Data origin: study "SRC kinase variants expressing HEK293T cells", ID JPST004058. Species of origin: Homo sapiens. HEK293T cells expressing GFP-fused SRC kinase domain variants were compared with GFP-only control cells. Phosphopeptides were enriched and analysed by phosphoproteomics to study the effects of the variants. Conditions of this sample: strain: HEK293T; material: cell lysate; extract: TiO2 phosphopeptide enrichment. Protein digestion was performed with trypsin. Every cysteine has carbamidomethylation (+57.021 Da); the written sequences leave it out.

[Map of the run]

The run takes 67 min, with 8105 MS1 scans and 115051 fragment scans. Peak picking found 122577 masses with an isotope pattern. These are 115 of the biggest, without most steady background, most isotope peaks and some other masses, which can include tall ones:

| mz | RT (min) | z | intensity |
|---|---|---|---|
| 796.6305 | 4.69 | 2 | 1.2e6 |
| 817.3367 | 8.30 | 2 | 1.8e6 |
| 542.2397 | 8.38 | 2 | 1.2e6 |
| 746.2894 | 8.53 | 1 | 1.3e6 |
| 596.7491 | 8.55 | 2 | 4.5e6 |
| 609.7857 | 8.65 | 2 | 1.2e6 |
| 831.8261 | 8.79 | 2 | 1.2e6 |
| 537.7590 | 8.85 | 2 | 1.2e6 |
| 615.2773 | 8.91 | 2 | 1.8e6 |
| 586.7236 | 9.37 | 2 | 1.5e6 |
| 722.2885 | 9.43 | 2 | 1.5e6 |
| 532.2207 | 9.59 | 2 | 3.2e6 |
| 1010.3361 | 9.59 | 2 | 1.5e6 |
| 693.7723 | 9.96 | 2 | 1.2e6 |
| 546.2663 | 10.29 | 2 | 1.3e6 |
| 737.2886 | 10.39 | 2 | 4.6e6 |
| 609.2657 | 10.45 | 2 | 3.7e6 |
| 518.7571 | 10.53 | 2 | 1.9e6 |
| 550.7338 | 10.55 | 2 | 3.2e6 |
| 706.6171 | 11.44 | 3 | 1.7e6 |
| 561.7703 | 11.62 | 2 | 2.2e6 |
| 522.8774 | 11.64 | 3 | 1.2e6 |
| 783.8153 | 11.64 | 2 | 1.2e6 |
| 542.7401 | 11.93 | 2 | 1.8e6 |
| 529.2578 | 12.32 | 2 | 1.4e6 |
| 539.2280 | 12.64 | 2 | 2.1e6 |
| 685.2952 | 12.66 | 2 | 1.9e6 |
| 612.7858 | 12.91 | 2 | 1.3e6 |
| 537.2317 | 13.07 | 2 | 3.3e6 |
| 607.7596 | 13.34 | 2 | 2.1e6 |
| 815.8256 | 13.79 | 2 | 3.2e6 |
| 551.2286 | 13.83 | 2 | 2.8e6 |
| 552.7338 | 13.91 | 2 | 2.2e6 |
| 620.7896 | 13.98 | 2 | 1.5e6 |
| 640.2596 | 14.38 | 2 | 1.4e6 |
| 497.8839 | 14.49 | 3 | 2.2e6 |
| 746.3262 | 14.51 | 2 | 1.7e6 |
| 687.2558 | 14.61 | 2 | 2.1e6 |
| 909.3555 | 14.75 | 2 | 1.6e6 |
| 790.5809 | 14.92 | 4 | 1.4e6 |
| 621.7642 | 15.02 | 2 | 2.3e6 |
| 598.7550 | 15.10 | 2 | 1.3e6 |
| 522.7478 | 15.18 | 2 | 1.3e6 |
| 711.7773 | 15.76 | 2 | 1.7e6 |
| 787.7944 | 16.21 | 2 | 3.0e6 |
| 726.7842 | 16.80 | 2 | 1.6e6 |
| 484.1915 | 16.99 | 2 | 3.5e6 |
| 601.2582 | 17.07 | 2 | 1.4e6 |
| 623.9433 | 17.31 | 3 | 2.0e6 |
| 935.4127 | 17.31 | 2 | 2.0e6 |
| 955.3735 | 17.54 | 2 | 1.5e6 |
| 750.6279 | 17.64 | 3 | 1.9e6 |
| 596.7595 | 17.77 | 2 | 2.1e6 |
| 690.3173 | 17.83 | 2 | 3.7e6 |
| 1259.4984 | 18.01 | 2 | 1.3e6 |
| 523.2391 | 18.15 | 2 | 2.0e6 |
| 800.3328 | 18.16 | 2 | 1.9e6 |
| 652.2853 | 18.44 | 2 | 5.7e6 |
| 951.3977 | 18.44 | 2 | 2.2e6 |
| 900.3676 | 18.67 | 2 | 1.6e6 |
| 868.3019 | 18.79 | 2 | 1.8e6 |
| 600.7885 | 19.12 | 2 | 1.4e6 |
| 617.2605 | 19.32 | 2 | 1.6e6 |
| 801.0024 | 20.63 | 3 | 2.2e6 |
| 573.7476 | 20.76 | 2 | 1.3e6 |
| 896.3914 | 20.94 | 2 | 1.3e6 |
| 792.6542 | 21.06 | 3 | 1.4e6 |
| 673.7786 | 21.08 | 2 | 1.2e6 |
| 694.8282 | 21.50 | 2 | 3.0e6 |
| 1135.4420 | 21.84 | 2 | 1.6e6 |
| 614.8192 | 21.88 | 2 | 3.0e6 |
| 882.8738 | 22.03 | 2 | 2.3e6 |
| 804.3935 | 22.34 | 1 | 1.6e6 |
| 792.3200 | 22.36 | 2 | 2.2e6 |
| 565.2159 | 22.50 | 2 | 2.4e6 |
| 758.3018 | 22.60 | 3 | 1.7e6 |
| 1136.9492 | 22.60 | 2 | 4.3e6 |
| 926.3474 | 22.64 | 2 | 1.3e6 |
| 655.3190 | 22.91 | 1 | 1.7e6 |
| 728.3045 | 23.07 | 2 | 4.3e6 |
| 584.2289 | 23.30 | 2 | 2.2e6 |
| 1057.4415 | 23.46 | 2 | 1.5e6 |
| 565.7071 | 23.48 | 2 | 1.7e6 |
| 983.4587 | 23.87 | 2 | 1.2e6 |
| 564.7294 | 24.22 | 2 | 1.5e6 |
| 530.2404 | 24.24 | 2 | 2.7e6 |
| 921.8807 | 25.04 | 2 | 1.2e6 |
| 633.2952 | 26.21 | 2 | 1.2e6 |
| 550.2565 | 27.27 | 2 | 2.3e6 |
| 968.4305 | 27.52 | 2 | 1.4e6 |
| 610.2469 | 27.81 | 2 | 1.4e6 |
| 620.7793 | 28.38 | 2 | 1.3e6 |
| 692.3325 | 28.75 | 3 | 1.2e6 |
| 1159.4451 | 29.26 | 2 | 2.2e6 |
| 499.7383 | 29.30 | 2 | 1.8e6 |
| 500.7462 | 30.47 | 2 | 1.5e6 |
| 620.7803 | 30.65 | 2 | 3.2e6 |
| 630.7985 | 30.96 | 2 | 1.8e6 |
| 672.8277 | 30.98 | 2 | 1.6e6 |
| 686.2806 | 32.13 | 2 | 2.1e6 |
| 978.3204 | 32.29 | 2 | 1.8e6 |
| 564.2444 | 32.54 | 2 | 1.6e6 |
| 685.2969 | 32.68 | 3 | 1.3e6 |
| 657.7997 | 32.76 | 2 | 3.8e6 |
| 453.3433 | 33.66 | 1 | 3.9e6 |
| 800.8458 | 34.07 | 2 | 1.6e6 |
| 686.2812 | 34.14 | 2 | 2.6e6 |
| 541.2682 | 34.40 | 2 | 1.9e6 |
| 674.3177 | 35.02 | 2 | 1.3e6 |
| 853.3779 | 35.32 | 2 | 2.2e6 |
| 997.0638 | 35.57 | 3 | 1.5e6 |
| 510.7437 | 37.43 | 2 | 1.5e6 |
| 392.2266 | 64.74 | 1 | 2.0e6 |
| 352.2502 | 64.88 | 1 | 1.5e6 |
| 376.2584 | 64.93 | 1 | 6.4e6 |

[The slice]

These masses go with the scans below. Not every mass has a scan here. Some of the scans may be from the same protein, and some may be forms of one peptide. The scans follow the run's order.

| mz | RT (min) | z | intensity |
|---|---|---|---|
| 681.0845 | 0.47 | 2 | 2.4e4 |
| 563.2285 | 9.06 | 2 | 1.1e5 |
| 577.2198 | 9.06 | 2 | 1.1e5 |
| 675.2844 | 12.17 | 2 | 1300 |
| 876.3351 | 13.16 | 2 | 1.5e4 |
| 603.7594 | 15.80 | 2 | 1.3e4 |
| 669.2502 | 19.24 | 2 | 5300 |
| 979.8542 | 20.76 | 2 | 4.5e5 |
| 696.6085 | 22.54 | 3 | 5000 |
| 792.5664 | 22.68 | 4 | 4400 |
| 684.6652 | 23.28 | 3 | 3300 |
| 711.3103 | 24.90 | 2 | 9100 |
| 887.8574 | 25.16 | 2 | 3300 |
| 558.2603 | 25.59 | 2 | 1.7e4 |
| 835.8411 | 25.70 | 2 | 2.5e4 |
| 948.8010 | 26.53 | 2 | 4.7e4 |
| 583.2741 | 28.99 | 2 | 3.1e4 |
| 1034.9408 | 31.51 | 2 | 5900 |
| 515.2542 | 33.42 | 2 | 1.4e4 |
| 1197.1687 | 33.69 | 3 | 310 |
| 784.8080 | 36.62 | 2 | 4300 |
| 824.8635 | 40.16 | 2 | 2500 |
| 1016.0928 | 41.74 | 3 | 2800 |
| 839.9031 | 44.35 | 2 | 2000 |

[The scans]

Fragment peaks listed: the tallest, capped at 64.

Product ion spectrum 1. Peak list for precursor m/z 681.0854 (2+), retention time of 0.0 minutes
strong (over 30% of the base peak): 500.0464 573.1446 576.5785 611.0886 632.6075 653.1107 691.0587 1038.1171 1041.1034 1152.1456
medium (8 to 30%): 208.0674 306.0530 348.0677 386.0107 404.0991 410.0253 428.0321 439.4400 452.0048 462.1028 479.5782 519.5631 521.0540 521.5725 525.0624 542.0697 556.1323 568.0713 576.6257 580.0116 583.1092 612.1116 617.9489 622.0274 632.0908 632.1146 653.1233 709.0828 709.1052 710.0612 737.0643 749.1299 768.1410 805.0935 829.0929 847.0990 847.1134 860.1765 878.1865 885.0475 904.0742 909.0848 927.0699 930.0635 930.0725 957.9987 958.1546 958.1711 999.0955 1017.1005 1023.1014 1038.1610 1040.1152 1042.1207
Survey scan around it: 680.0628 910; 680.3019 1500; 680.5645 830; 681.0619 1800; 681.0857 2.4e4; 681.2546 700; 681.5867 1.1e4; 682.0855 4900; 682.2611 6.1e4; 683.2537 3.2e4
Leading candidate: not identified

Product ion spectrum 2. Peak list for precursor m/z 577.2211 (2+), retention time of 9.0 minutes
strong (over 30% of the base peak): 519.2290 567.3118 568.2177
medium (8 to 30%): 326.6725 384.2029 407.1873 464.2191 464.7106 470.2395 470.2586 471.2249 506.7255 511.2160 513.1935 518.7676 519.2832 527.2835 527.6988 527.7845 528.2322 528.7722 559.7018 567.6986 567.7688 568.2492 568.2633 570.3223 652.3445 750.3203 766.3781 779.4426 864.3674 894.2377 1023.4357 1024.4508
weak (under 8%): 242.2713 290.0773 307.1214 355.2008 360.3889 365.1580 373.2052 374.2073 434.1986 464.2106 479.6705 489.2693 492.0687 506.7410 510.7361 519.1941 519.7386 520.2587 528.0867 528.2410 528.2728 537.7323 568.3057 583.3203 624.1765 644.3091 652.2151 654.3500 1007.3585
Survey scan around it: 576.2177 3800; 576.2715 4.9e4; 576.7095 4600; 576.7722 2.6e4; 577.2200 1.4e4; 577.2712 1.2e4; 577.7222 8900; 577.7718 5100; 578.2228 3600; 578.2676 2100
Leading candidate: ECNS(ph)ADHIK
Probability correct: 0.99
Protein: B-cell CLL/lymphoma 9 protein (BCL9, O00512)
Annotation:
parent-18^2	568.2177
parent-98^2	528.2322
y7	864.3674
b7	894.2377
y6	750.3203
y7-98	766.3781
y6-98	652.3445
y6-98^2	326.6725
y8-17	1007.3585
y5	583.3203
b2	290.0773

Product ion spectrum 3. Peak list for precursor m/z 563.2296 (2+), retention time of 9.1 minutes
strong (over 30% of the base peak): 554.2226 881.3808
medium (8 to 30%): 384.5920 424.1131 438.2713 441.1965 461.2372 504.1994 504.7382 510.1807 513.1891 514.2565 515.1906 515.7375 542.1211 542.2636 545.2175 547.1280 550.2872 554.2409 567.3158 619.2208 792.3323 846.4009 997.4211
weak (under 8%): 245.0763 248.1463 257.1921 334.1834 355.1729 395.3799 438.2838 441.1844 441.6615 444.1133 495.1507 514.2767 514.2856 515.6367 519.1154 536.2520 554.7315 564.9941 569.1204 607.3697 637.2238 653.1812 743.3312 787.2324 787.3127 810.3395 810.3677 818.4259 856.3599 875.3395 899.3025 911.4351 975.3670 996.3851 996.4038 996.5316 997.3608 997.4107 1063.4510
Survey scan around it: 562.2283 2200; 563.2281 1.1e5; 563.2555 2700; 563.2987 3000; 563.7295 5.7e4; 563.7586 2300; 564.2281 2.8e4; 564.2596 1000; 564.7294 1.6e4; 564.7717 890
Leading candidate: EDAY(ph)EYKK
Probability correct: 0.99
Protein: U3 small nucleolar ribonucleoprotein protein MPP10 (MPHOSPH10, O00566)
Annotation:
parent-18^2	554.2226
y6	881.3808
y4	567.3158
y6^2	441.1965
y3	438.2713
y4-17	550.2872
y5-18	792.3323
y7 isotope	997.4107
y7	996.4038
int(AY(ph)E)	444.1133
y5	810.3395
b2	245.0763

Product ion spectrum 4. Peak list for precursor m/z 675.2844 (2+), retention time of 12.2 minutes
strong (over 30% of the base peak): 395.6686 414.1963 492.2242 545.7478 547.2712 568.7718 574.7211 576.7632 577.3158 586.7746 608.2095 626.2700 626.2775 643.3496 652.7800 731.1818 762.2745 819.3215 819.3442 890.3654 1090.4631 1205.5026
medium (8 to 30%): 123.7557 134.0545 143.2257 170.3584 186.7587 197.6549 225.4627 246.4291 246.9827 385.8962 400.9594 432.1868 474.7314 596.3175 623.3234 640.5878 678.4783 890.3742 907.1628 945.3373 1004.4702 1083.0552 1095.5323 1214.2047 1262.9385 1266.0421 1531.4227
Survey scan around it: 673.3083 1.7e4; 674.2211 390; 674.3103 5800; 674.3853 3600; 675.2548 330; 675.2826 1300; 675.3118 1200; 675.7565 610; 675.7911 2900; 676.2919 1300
Leading candidate: GSDSIAY(ph)DKGEK
Probability correct: 0.90
Protein: Alpha-adducin (ADD1, P35611)
Annotation:
y7	890.3654
y9^2	545.7478
y9	1090.4631
y10	1205.5026
y6	819.3215

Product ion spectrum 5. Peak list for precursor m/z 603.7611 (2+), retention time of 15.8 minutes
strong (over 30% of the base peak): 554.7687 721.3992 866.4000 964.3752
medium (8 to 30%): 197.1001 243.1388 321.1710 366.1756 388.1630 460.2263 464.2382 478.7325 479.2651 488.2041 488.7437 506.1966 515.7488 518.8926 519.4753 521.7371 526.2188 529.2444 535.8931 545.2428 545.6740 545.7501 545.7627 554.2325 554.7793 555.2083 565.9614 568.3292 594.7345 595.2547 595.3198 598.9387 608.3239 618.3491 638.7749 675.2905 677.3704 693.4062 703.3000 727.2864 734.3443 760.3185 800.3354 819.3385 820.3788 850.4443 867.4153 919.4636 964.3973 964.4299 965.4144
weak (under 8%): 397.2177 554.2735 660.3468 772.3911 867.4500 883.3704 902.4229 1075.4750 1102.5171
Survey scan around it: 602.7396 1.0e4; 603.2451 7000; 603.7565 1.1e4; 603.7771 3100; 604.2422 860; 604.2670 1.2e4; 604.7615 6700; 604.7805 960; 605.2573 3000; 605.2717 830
Leading candidate: NKPGPNIES(ph)GN
Probability correct: 0.99
Protein: Eukaryotic translation initiation factor 5B (EIF5B, O60841)
Annotation:
y9	964.3752
y9-98	866.4000
parent-98^2	554.7687
b7	721.3992
b10-98^2	488.7437
int(PGPNI)	479.2651
int(PGPN)	366.1756
parent-17^2	595.2547
b6	608.3239
b9-98^2	460.2263
b9-98	919.4636
b8	850.4443
a7	693.4062
b4	397.2177

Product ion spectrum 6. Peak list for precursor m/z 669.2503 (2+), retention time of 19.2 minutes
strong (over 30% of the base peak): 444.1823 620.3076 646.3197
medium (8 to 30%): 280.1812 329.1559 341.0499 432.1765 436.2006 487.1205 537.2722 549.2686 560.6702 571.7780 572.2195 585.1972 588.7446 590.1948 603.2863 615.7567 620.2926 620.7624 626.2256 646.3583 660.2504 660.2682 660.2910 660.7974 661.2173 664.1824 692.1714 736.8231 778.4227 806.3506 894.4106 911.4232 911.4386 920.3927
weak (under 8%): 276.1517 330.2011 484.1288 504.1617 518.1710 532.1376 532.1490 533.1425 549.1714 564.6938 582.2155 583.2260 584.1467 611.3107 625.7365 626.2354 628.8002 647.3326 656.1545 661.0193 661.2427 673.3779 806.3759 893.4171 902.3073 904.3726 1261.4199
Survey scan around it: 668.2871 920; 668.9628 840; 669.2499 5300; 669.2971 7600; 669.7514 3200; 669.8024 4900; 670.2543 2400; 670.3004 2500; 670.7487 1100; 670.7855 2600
Leading candidate: SSY(ph)NCPLCEK
Probability correct: 0.90
Could also be: SS(ph)YNCPLCEK 0.05
The fragments leave the site open.
Protein: Ras-responsive element-binding protein 1 (RREB1, Q92766)
Annotation for the leading candidate:
y5	646.3197
y7	920.3927
b5	692.1714
y4	549.2686
y6	806.3506
y9^2 isotope	626.2354
y2	276.1517
y8^2	582.2155
y9^2	625.7365
b7	902.3073

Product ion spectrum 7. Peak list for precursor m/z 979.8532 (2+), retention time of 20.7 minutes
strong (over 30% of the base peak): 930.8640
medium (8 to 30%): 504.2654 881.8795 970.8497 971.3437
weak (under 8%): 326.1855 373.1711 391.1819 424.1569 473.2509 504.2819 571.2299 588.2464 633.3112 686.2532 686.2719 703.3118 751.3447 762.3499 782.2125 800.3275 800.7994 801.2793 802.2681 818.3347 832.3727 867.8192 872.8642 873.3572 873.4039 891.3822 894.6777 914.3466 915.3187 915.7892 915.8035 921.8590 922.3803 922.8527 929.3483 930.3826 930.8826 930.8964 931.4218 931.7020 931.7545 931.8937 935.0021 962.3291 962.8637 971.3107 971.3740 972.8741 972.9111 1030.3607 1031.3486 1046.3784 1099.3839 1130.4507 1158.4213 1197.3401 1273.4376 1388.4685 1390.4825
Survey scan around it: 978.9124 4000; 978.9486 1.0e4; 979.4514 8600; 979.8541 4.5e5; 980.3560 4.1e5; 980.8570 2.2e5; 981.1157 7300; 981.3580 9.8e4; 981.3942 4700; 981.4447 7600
Leading candidate: KQS(ph)FDDNDS(ph)EELEDK
Probability correct: 0.99
Protein: Eukaryotic translation initiation factor 5B (EIF5B, O60841)
Annotation:
parent-98^2	930.8640
parent-17^2	971.3437
parent-18^2	970.8497
y4	504.2654
b6	801.2793
y6	762.3499
b8	1030.3607
y3	391.1819
b5	686.2532
y7	929.3483
y5	633.3112
b4-98	473.2509
y9	1158.4213
y3-18	373.1711
b6-98	703.3118
y10	1273.4376
b4	571.2299
b3	424.1569
b3-98	326.1855
y14^2	915.8035
b9	1197.3401
b7	915.3187
y11	1388.4685
b9-98	1099.3839
y10-98^2	588.2464

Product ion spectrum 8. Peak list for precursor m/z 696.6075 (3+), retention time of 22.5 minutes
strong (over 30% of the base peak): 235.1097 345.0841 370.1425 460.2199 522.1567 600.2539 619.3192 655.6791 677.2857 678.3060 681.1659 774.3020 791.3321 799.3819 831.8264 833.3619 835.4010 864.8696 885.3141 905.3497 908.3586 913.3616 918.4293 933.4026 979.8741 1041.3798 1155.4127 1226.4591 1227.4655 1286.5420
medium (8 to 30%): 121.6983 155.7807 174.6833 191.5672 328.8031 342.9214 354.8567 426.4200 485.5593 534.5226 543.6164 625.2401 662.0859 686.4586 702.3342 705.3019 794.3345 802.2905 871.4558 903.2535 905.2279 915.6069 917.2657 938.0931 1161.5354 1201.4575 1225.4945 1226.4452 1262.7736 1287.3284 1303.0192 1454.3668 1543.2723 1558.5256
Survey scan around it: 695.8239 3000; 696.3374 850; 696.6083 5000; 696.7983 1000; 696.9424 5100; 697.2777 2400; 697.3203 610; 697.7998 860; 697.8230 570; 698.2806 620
Leading candidate: DFYAAHPS(ph)ADAANGSNEDR
Probability correct: 0.80
Could also be: DFY(ph)AAHPSADAANGSNEDR 0.05
The fragments leave the site open.
Protein: Polycomb complex protein BMI-1 (BMI1, P35226)
Annotation for the leading candidate:
y17^2	913.3616
y6	677.2857
b12-98^2	600.2539
b18-98^2	908.3586
y7	791.3321
y16^2	831.8264
y7-17	774.3020
int(PS(ph)ADA)	522.1567
y9	933.4026
a2	235.1097
b10	1155.4127
b11	1226.4452
b6	705.3019

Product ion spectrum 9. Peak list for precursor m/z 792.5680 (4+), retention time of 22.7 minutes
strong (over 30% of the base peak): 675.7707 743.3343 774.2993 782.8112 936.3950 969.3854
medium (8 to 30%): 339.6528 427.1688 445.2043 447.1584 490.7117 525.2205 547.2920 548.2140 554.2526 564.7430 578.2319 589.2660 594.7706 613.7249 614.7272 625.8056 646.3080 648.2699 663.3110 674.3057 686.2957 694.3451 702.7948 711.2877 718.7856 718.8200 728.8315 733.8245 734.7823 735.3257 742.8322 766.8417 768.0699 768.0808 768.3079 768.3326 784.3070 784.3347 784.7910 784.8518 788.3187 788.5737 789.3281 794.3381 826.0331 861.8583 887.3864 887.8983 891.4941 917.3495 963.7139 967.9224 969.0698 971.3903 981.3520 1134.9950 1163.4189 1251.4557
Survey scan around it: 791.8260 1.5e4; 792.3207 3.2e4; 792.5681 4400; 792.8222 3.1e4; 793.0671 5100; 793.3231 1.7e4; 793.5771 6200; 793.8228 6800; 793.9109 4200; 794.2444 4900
Leading candidate: DFYAAHPS(ph)ADAANGS(ph)NEDRGEVADEDKR
Probability correct: 0.35
Could also be: DFY(ph)AAHPSADAANGS(ph)NEDRGEVADEDKR 0.15; DFY(ph)AAHPS(ph)ADAANGSNEDRGEVADEDKR 0.10
The fragments leave the site open.
Protein: Polycomb complex protein BMI-1 (BMI1, P35226), if the peptide is right
Annotation for the leading candidate:
b25^3	917.3495
b11^2	613.7249
y17^2	971.3903
y26^3	969.0698
y4	547.2920
parent-98^4	768.0699
b7-18	784.3347
b11-98^2	564.7430
parent-17^4	788.3187
parent-17^4 isotope	788.5737
b14^2	734.7823
y13^2	766.8417

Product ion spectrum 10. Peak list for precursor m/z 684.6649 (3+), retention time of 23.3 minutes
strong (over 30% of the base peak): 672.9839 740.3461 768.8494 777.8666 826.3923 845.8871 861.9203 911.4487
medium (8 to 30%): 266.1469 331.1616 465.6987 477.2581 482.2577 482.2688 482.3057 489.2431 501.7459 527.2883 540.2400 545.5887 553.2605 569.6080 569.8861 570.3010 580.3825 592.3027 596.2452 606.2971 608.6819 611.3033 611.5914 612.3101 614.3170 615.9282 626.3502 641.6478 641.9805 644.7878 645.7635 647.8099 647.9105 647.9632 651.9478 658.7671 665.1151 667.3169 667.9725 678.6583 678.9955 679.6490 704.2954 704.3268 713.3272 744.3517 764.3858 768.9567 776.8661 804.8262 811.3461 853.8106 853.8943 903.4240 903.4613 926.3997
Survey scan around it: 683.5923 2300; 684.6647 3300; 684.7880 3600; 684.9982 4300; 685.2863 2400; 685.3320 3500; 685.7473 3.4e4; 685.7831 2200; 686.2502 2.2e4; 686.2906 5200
Leading candidate: ETVAVKPTENNEEEFTSK
Probability correct: 0.90
Protein: Eukaryotic translation initiation factor 5B (EIF5B, O60841)
Annotation:
y15^2	861.9203
y6	740.3461
y16^2	911.4487
y14^2	826.3923
parent-17^3	678.9955
b11^2	592.3027
y4	482.2577
y13^2	776.8661
y17^3 isotope	641.9805
y12-17^2	704.2954
y5	611.3033
y17^3	641.6478
parent-18^3	678.6583
y9-18^2	540.2400
b12-18^2	647.8099

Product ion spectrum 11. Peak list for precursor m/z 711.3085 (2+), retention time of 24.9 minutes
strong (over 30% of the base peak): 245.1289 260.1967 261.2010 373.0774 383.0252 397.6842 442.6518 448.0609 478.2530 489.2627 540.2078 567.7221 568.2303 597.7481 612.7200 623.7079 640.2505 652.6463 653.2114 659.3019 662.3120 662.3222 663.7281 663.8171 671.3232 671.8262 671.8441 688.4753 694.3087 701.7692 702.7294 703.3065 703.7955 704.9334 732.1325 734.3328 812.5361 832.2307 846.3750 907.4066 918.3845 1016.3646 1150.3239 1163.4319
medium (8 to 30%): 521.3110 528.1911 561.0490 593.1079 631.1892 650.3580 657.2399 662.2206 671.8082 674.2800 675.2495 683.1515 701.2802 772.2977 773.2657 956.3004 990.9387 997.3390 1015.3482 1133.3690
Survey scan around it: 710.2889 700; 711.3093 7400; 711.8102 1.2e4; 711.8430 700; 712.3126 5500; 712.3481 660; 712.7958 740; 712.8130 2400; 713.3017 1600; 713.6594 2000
Leading candidate: RQY(ph)EDEGGFLK
Probability correct: 0.90
Protein: DNA excision repair protein ERCC-5 (ERCC5, P28715)
Annotation:
y2	260.1967
parent-98^2	662.3222
b6-17^2	442.6518
b3	528.1911
y5	521.3110
y6	650.3580
b4	657.2399
b8	1015.3482
b8-18	997.3390

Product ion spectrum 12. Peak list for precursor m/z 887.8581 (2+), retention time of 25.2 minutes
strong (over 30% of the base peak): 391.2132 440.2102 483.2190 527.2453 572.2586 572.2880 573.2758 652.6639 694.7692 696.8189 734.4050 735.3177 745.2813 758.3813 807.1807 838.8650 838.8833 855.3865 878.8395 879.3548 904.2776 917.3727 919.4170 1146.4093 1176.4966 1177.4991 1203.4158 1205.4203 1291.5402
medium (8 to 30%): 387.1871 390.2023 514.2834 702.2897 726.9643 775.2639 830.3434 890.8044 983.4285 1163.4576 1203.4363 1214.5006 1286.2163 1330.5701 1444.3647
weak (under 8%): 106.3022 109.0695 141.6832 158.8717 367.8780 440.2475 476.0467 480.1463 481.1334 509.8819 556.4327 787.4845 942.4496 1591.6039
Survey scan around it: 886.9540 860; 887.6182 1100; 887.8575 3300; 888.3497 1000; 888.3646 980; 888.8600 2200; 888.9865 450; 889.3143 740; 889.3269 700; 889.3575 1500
Leading candidate: DGLTNAGELESDSGS(ph)DK
Probability correct: 0.40
Could also be: DGLTNAGELESDS(ph)GSDK 0.35; DGLTNAGELES(ph)DSGSDK 0.25
The fragments leave the site open.
Protein: Polycomb complex protein BMI-1 (BMI1, P35226)
Annotation for the leading candidate:
parent-98^2	838.8650
b6	572.2586
parent-18^2	878.8395
y13^2	694.7692
parent-17^2	879.3548
y9-98	919.4170
y14^2	745.2813
b5-18	483.2190
y8	904.2776
y12-98	1176.4966
y10	1146.4093
b4	387.1871
y16^2	830.3434
y11	1203.4363
b10-17	983.4285
y7	775.2639

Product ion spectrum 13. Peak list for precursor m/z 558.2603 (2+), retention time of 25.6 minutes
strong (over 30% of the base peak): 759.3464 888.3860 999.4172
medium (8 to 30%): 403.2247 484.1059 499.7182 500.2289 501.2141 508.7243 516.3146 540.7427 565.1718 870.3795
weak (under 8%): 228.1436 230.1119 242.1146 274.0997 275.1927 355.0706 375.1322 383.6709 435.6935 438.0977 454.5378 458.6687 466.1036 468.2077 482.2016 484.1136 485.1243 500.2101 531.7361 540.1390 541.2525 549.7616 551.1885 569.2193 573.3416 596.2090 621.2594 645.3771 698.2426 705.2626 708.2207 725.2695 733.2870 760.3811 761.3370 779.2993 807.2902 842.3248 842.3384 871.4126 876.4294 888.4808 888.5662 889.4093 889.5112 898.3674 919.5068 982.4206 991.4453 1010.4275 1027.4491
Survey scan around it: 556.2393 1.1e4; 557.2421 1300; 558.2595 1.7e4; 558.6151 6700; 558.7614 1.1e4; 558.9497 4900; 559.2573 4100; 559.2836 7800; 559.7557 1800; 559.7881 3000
Leading candidate: VQEY(ph)LEVR
Probability correct: 0.99
Protein: Protein SLX4IP (SLX4IP, Q5VYV7)
Annotation:
y6	888.3860
y7-17	999.4172
y5	759.3464
y7-18^2	499.7182
y7^2	508.7243
y4	516.3146
y6-18	870.3795
y3	403.2247
y6-18^2	435.6935
y7-17^2	500.2101
b6	842.3384

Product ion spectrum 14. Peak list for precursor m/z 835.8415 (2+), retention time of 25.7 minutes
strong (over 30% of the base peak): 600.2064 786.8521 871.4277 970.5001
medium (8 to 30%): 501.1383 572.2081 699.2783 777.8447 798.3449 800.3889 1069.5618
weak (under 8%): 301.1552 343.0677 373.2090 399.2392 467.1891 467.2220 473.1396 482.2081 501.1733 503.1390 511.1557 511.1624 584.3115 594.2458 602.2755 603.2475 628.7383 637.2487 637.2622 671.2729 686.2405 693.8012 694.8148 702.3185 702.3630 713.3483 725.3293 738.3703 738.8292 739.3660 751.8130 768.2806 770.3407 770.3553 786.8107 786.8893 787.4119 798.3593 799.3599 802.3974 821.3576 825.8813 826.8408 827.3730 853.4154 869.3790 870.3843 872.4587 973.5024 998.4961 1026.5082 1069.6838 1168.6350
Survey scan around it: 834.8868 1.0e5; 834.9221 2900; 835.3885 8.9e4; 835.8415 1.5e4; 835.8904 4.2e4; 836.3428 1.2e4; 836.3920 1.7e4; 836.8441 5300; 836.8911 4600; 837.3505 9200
Leading candidate: no reliable match

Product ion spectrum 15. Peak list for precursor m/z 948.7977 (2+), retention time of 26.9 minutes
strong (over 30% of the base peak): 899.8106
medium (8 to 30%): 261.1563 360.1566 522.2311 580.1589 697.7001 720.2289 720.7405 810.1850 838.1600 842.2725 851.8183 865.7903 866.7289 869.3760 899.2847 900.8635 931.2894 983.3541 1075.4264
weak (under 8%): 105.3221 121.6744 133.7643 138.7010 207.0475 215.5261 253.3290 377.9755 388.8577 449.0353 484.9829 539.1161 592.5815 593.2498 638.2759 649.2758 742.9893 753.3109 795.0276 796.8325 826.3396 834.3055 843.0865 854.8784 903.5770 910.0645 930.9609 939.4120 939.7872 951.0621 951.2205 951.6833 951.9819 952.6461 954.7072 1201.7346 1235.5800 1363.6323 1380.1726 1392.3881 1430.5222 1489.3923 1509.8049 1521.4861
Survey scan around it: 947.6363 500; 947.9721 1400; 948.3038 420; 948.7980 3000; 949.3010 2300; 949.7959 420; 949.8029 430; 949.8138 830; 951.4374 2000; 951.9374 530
Leading candidate: VEMY(ph)S(ph)GSDDDDDFNK
Probability correct: 0.55
Could also be: VEMYS(ph)GS(ph)DDDDDFNK 0.30; VEMY(ph)SGS(ph)DDDDDFNK 0.15
The fragments leave the site open.
Protein: Eukaryotic translation initiation factor 5B (EIF5B, O60841)
Annotation for the leading candidate:
parent-98^2	899.8106
b3	360.1566
y8	983.3541
y2	261.1563
y12-98^2	720.2289
b8-98	931.2894
y6	753.3109
parent-18^2	939.7872
b12	1489.3923
y5	638.2759

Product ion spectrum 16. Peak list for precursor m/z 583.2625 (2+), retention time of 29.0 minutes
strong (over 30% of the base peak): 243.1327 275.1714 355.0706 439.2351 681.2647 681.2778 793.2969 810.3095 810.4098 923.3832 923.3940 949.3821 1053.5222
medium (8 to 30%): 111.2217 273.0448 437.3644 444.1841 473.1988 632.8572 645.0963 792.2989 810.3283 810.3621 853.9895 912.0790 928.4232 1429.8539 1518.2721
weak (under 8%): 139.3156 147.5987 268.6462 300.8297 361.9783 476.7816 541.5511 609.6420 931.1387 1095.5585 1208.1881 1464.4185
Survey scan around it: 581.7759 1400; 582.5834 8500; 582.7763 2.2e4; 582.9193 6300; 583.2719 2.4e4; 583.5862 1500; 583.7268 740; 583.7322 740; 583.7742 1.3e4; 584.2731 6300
Leading candidate: ELLEYY(ph)QK
Probability correct: 0.85
Could also be: ELLEY(ph)YQK 0.15
The fragments leave the site open.
Protein: Coiled-coil domain-containing protein 77 (CCDC77, Q9BR77)
Annotation for the leading candidate:
y5	810.3095
y4	681.2647
y6	923.3940
y2	275.1714
b2	243.1327
y5-18	792.2989

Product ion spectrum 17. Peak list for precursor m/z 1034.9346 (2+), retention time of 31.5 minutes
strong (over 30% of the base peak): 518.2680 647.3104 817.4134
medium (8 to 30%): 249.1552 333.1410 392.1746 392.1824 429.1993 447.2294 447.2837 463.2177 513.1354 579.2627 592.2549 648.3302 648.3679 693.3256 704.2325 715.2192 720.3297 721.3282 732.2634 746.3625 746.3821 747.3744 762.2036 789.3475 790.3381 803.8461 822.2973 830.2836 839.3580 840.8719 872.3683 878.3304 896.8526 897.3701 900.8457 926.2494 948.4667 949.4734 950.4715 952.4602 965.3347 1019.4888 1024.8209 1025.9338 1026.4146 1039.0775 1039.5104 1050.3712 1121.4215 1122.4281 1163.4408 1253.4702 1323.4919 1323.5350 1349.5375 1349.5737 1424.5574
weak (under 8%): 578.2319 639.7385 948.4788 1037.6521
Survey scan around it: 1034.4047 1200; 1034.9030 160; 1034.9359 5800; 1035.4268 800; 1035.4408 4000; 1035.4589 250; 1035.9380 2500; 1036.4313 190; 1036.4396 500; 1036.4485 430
Leading candidate: YLDAEQSY(ph)AMAVEAGQSR
Probability correct: 0.95
Protein: Regulator of MON1-CCZ1 complex (RMC1, Q96DM3)
Annotation:
y6	647.3104
y5	518.2680
y8	817.4134
y7	746.3821
b5	592.2549
y14^2	803.8461
b3	392.1824
y16^2	896.8526
b7-18	789.3475
a2	249.1552
y12	1349.5375
parent-17^2	1026.4146
parent-18^2	1025.9338
y10	1019.4888
int(LDAE)	429.1993
b11	1323.4919
b6	720.3297
b7-17	790.3381
b4	463.2177
b9	1121.4215
y15^2	839.3580
b8	1050.3712
y9	948.4667
y4	447.2294

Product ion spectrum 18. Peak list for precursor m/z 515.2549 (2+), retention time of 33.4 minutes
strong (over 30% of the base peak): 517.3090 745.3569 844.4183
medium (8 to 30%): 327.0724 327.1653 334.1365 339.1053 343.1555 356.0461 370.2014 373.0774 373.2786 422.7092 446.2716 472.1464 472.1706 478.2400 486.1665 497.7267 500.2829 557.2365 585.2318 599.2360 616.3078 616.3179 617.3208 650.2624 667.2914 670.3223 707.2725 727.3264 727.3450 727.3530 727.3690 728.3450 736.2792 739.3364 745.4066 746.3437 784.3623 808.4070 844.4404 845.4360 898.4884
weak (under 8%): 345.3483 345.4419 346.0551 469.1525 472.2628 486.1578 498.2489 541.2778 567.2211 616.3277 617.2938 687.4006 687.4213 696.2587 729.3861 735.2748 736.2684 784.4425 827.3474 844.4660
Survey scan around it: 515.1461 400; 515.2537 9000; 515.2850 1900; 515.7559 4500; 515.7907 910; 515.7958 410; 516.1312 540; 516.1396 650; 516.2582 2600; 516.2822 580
Leading candidate: GQVEY(ph)LLK
Probability correct: 0.98
Protein: Chromobox protein homolog 5 (CBX5, P45973)
Annotation:
y5	745.3569
y6	844.4183
y4	616.3078
y3	373.2786
int(VEY(ph)L)	585.2318
int(VEY(ph))	472.1464
y5-18	727.3450
y6^2	422.7092
int(EY(ph)L)	486.1578

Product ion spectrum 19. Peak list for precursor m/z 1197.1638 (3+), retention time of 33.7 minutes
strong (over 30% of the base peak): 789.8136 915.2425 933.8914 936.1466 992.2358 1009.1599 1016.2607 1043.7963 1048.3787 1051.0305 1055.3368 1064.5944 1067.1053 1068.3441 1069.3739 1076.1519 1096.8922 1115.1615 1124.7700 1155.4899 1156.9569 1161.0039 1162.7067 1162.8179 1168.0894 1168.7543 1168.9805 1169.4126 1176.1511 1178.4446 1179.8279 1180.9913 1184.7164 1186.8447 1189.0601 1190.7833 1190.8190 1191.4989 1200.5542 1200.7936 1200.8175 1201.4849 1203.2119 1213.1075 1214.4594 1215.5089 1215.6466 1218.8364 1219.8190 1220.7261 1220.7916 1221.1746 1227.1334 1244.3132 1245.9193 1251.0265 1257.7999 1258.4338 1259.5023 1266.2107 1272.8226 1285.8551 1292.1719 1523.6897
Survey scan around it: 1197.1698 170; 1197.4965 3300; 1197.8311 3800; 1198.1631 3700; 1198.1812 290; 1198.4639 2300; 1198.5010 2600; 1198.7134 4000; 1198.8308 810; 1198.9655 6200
Leading candidate: not identified

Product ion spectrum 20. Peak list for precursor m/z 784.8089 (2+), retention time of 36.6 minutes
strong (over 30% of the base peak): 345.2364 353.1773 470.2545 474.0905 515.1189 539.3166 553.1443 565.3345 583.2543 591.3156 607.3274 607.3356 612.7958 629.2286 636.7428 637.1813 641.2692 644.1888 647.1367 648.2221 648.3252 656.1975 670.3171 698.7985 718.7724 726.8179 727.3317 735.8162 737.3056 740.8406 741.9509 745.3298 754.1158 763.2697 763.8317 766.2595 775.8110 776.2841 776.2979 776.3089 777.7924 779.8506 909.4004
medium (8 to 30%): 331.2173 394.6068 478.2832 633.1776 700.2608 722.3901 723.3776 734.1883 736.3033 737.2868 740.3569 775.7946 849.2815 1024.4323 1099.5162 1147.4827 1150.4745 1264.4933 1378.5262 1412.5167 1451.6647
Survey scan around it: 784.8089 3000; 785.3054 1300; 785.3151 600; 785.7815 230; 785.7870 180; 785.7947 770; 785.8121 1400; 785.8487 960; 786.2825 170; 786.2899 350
Leading candidate: (ac)-MDDY(ph)SLDEFRR
Probability correct: 0.99
Protein: F-box/WD repeat-containing protein 8 (FBXW8, Q8N3Y1)
Annotation:
y8^2	583.2543
y4	607.3274
parent-98^2	735.8162
parent-17^2	776.2979
b4	647.1367
y2	331.2173
parent-18^2	775.7946
y3	478.2832
y8-18	1147.4827
y10-17	1378.5262

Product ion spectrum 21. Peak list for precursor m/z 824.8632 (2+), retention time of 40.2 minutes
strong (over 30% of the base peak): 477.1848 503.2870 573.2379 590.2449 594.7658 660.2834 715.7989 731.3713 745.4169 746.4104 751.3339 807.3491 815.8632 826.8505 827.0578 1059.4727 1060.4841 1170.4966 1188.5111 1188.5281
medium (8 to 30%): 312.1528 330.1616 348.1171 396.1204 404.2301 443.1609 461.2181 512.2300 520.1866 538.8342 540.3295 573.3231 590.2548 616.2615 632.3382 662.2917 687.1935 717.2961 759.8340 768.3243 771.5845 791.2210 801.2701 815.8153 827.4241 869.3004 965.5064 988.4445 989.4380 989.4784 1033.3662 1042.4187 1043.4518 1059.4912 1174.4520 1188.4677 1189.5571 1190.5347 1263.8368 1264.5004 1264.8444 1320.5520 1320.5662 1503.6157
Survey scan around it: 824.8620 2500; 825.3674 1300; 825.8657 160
Leading candidate: LSEMEAY(ph)LENIEK
Probability correct: 0.99
Protein: U3 small nucleolar ribonucleoprotein protein MPP10 (MPHOSPH10, O00566)
Annotation:
b5	590.2449
y8 isotope	1060.4841
y8	1059.4727
y11-18^2	715.7989
y4	503.2870
y10^2	660.2834
y6	745.4169
parent-18^2	815.8632
y9^2	594.7658
y9-18	1170.4966
y9	1188.5111
b3	330.1616
b3-18	312.1528
y7	988.4445
y12^2	768.3243

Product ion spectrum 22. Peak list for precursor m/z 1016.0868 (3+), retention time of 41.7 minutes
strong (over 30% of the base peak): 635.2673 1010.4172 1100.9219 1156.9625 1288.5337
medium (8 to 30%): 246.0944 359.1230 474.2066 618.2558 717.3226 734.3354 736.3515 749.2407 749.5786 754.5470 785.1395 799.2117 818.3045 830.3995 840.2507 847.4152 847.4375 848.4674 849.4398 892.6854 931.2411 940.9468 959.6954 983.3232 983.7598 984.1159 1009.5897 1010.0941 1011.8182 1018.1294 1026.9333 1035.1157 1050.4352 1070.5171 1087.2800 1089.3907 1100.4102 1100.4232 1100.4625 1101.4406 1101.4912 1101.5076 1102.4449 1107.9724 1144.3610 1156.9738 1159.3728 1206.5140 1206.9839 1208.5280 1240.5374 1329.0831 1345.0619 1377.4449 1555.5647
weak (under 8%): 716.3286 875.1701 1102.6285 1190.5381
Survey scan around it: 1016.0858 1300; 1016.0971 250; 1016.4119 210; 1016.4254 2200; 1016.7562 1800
Leading candidate: ENDLYVLPPLQEEEKHS(ph)S(ph)EEEDEK
Probability correct: 0.60
Protein: DNA excision repair protein ERCC-5 (ERCC5, P28715), if the peptide is right
Annotation:
parent-17^3	1010.4172
b5	635.2673
y18^2	1156.9625
y17^2	1100.4232
b6	734.3354
parent-18^3	1010.0941
b7	847.4152
b3	359.1230
b7-17	830.3995
y18-98^2	1107.9724
y19^2	1206.5140
y10	1377.4449
b6-17	717.3226
b6-18	716.3286

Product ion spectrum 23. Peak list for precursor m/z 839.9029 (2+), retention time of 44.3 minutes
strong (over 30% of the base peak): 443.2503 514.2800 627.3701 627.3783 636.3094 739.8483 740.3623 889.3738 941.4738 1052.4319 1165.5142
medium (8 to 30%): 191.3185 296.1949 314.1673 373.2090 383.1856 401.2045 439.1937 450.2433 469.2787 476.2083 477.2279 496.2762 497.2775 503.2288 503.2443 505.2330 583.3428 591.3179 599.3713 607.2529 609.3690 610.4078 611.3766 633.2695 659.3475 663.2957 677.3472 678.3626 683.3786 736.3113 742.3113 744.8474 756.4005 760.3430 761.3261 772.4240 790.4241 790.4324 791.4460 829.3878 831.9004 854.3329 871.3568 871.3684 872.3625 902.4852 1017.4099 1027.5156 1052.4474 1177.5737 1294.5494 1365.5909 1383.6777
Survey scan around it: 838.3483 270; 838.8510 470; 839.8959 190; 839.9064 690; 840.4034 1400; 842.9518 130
Leading candidate: LSLAEIYEQEY(ph)IK
Probability correct: 0.99
Protein: U3 small nucleolar ribonucleoprotein protein MPP10 (MPHOSPH10, O00566)
Annotation:
y6	889.3738
y8	1165.5142
y7	1052.4319
b6	627.3701
b5	514.2800
y11^2	739.8483
y9	1294.5494
b5-18	496.2762
int(SLAE)	401.2045
y3	503.2288
b6-18	609.3690
y5-18	742.3113
y6-18	871.3568
a6	599.3713
b7	790.4324
b7-18	772.4240
y10	1365.5909
b3-18	296.1949

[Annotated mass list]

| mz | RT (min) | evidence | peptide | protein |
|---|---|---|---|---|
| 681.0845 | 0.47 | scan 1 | unlabelled | - |
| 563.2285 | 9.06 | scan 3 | EDAY(ph)EYKK | MPHOSPH10 |
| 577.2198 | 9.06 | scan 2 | ECNS(ph)ADHIK | BCL9 |
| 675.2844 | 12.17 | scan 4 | GSDSIAY(ph)DKGEK | ADD1 |
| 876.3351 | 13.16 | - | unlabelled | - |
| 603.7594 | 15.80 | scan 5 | NKPGPNIES(ph)GN | EIF5B |
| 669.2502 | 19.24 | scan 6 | SSY(ph)NCPLCEK (site uncertain) | RREB1 |
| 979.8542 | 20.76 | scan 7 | KQS(ph)FDDNDS(ph)EELEDK | EIF5B |
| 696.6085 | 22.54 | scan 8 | DFYAAHPS(ph)ADAANGSNEDR (site uncertain) | BMI1 |
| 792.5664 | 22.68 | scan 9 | DFYAAHPS(ph)ADAANGS(ph)NEDRGEVADEDKR (only a guess) | BMI1, if the peptide is right |
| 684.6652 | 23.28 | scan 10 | ETVAVKPTENNEEEFTSK | EIF5B |
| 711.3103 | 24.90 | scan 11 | RQY(ph)EDEGGFLK | ERCC5 |
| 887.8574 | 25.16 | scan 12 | DGLTNAGELESDSGS(ph)DK (site uncertain) | BMI1 |
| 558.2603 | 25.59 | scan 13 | VQEY(ph)LEVR | SLX4IP |
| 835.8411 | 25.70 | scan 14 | unlabelled | - |
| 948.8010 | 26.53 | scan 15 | VEMY(ph)S(ph)GSDDDDDFNK (site uncertain) | EIF5B |
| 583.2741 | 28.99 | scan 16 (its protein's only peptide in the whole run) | ELLEYY(ph)QK (site uncertain) | CCDC77 (rests on one peptide) |
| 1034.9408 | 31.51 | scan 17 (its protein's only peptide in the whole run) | YLDAEQSY(ph)AMAVEAGQSR | RMC1 (rests on one peptide) |
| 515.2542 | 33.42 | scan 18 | GQVEY(ph)LLK | CBX5 |
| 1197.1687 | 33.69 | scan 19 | unlabelled | - |
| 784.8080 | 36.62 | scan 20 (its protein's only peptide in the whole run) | (ac)-MDDY(ph)SLDEFRR | FBXW8 (rests on one peptide) |
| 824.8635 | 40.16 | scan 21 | LSEMEAY(ph)LENIEK | MPHOSPH10 |
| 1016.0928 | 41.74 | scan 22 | ENDLYVLPPLQEEEKHS(ph)S(ph)EEEDEK (uncertain) | ERCC5, if the peptide is right |
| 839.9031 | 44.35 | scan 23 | LSLAEIYEQEY(ph)IK | MPHOSPH10 |

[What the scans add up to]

- Scans 3, 21 and 23: 3 peptides of U3 small nucleolar ribonucleoprotein protein MPP10 (MPHOSPH10, O00566). These scans cover residues 207-219, 449-456 and 467-479 of its 681 residues.
- Scans 5, 7, 10 and 15: 4 peptides of Eukaryotic translation initiation factor 5B (EIF5B, O60841). These scans cover residues 77-94, 105-119, 131-145 and 206-216 of its 1220 residues.
- Scans 8 and 12: 2 peptides of Polycomb complex protein BMI-1 (BMI1, P35226). These scans cover residues 96-114 and 241-257 of its 326 residues. Scan 9 may belong here too.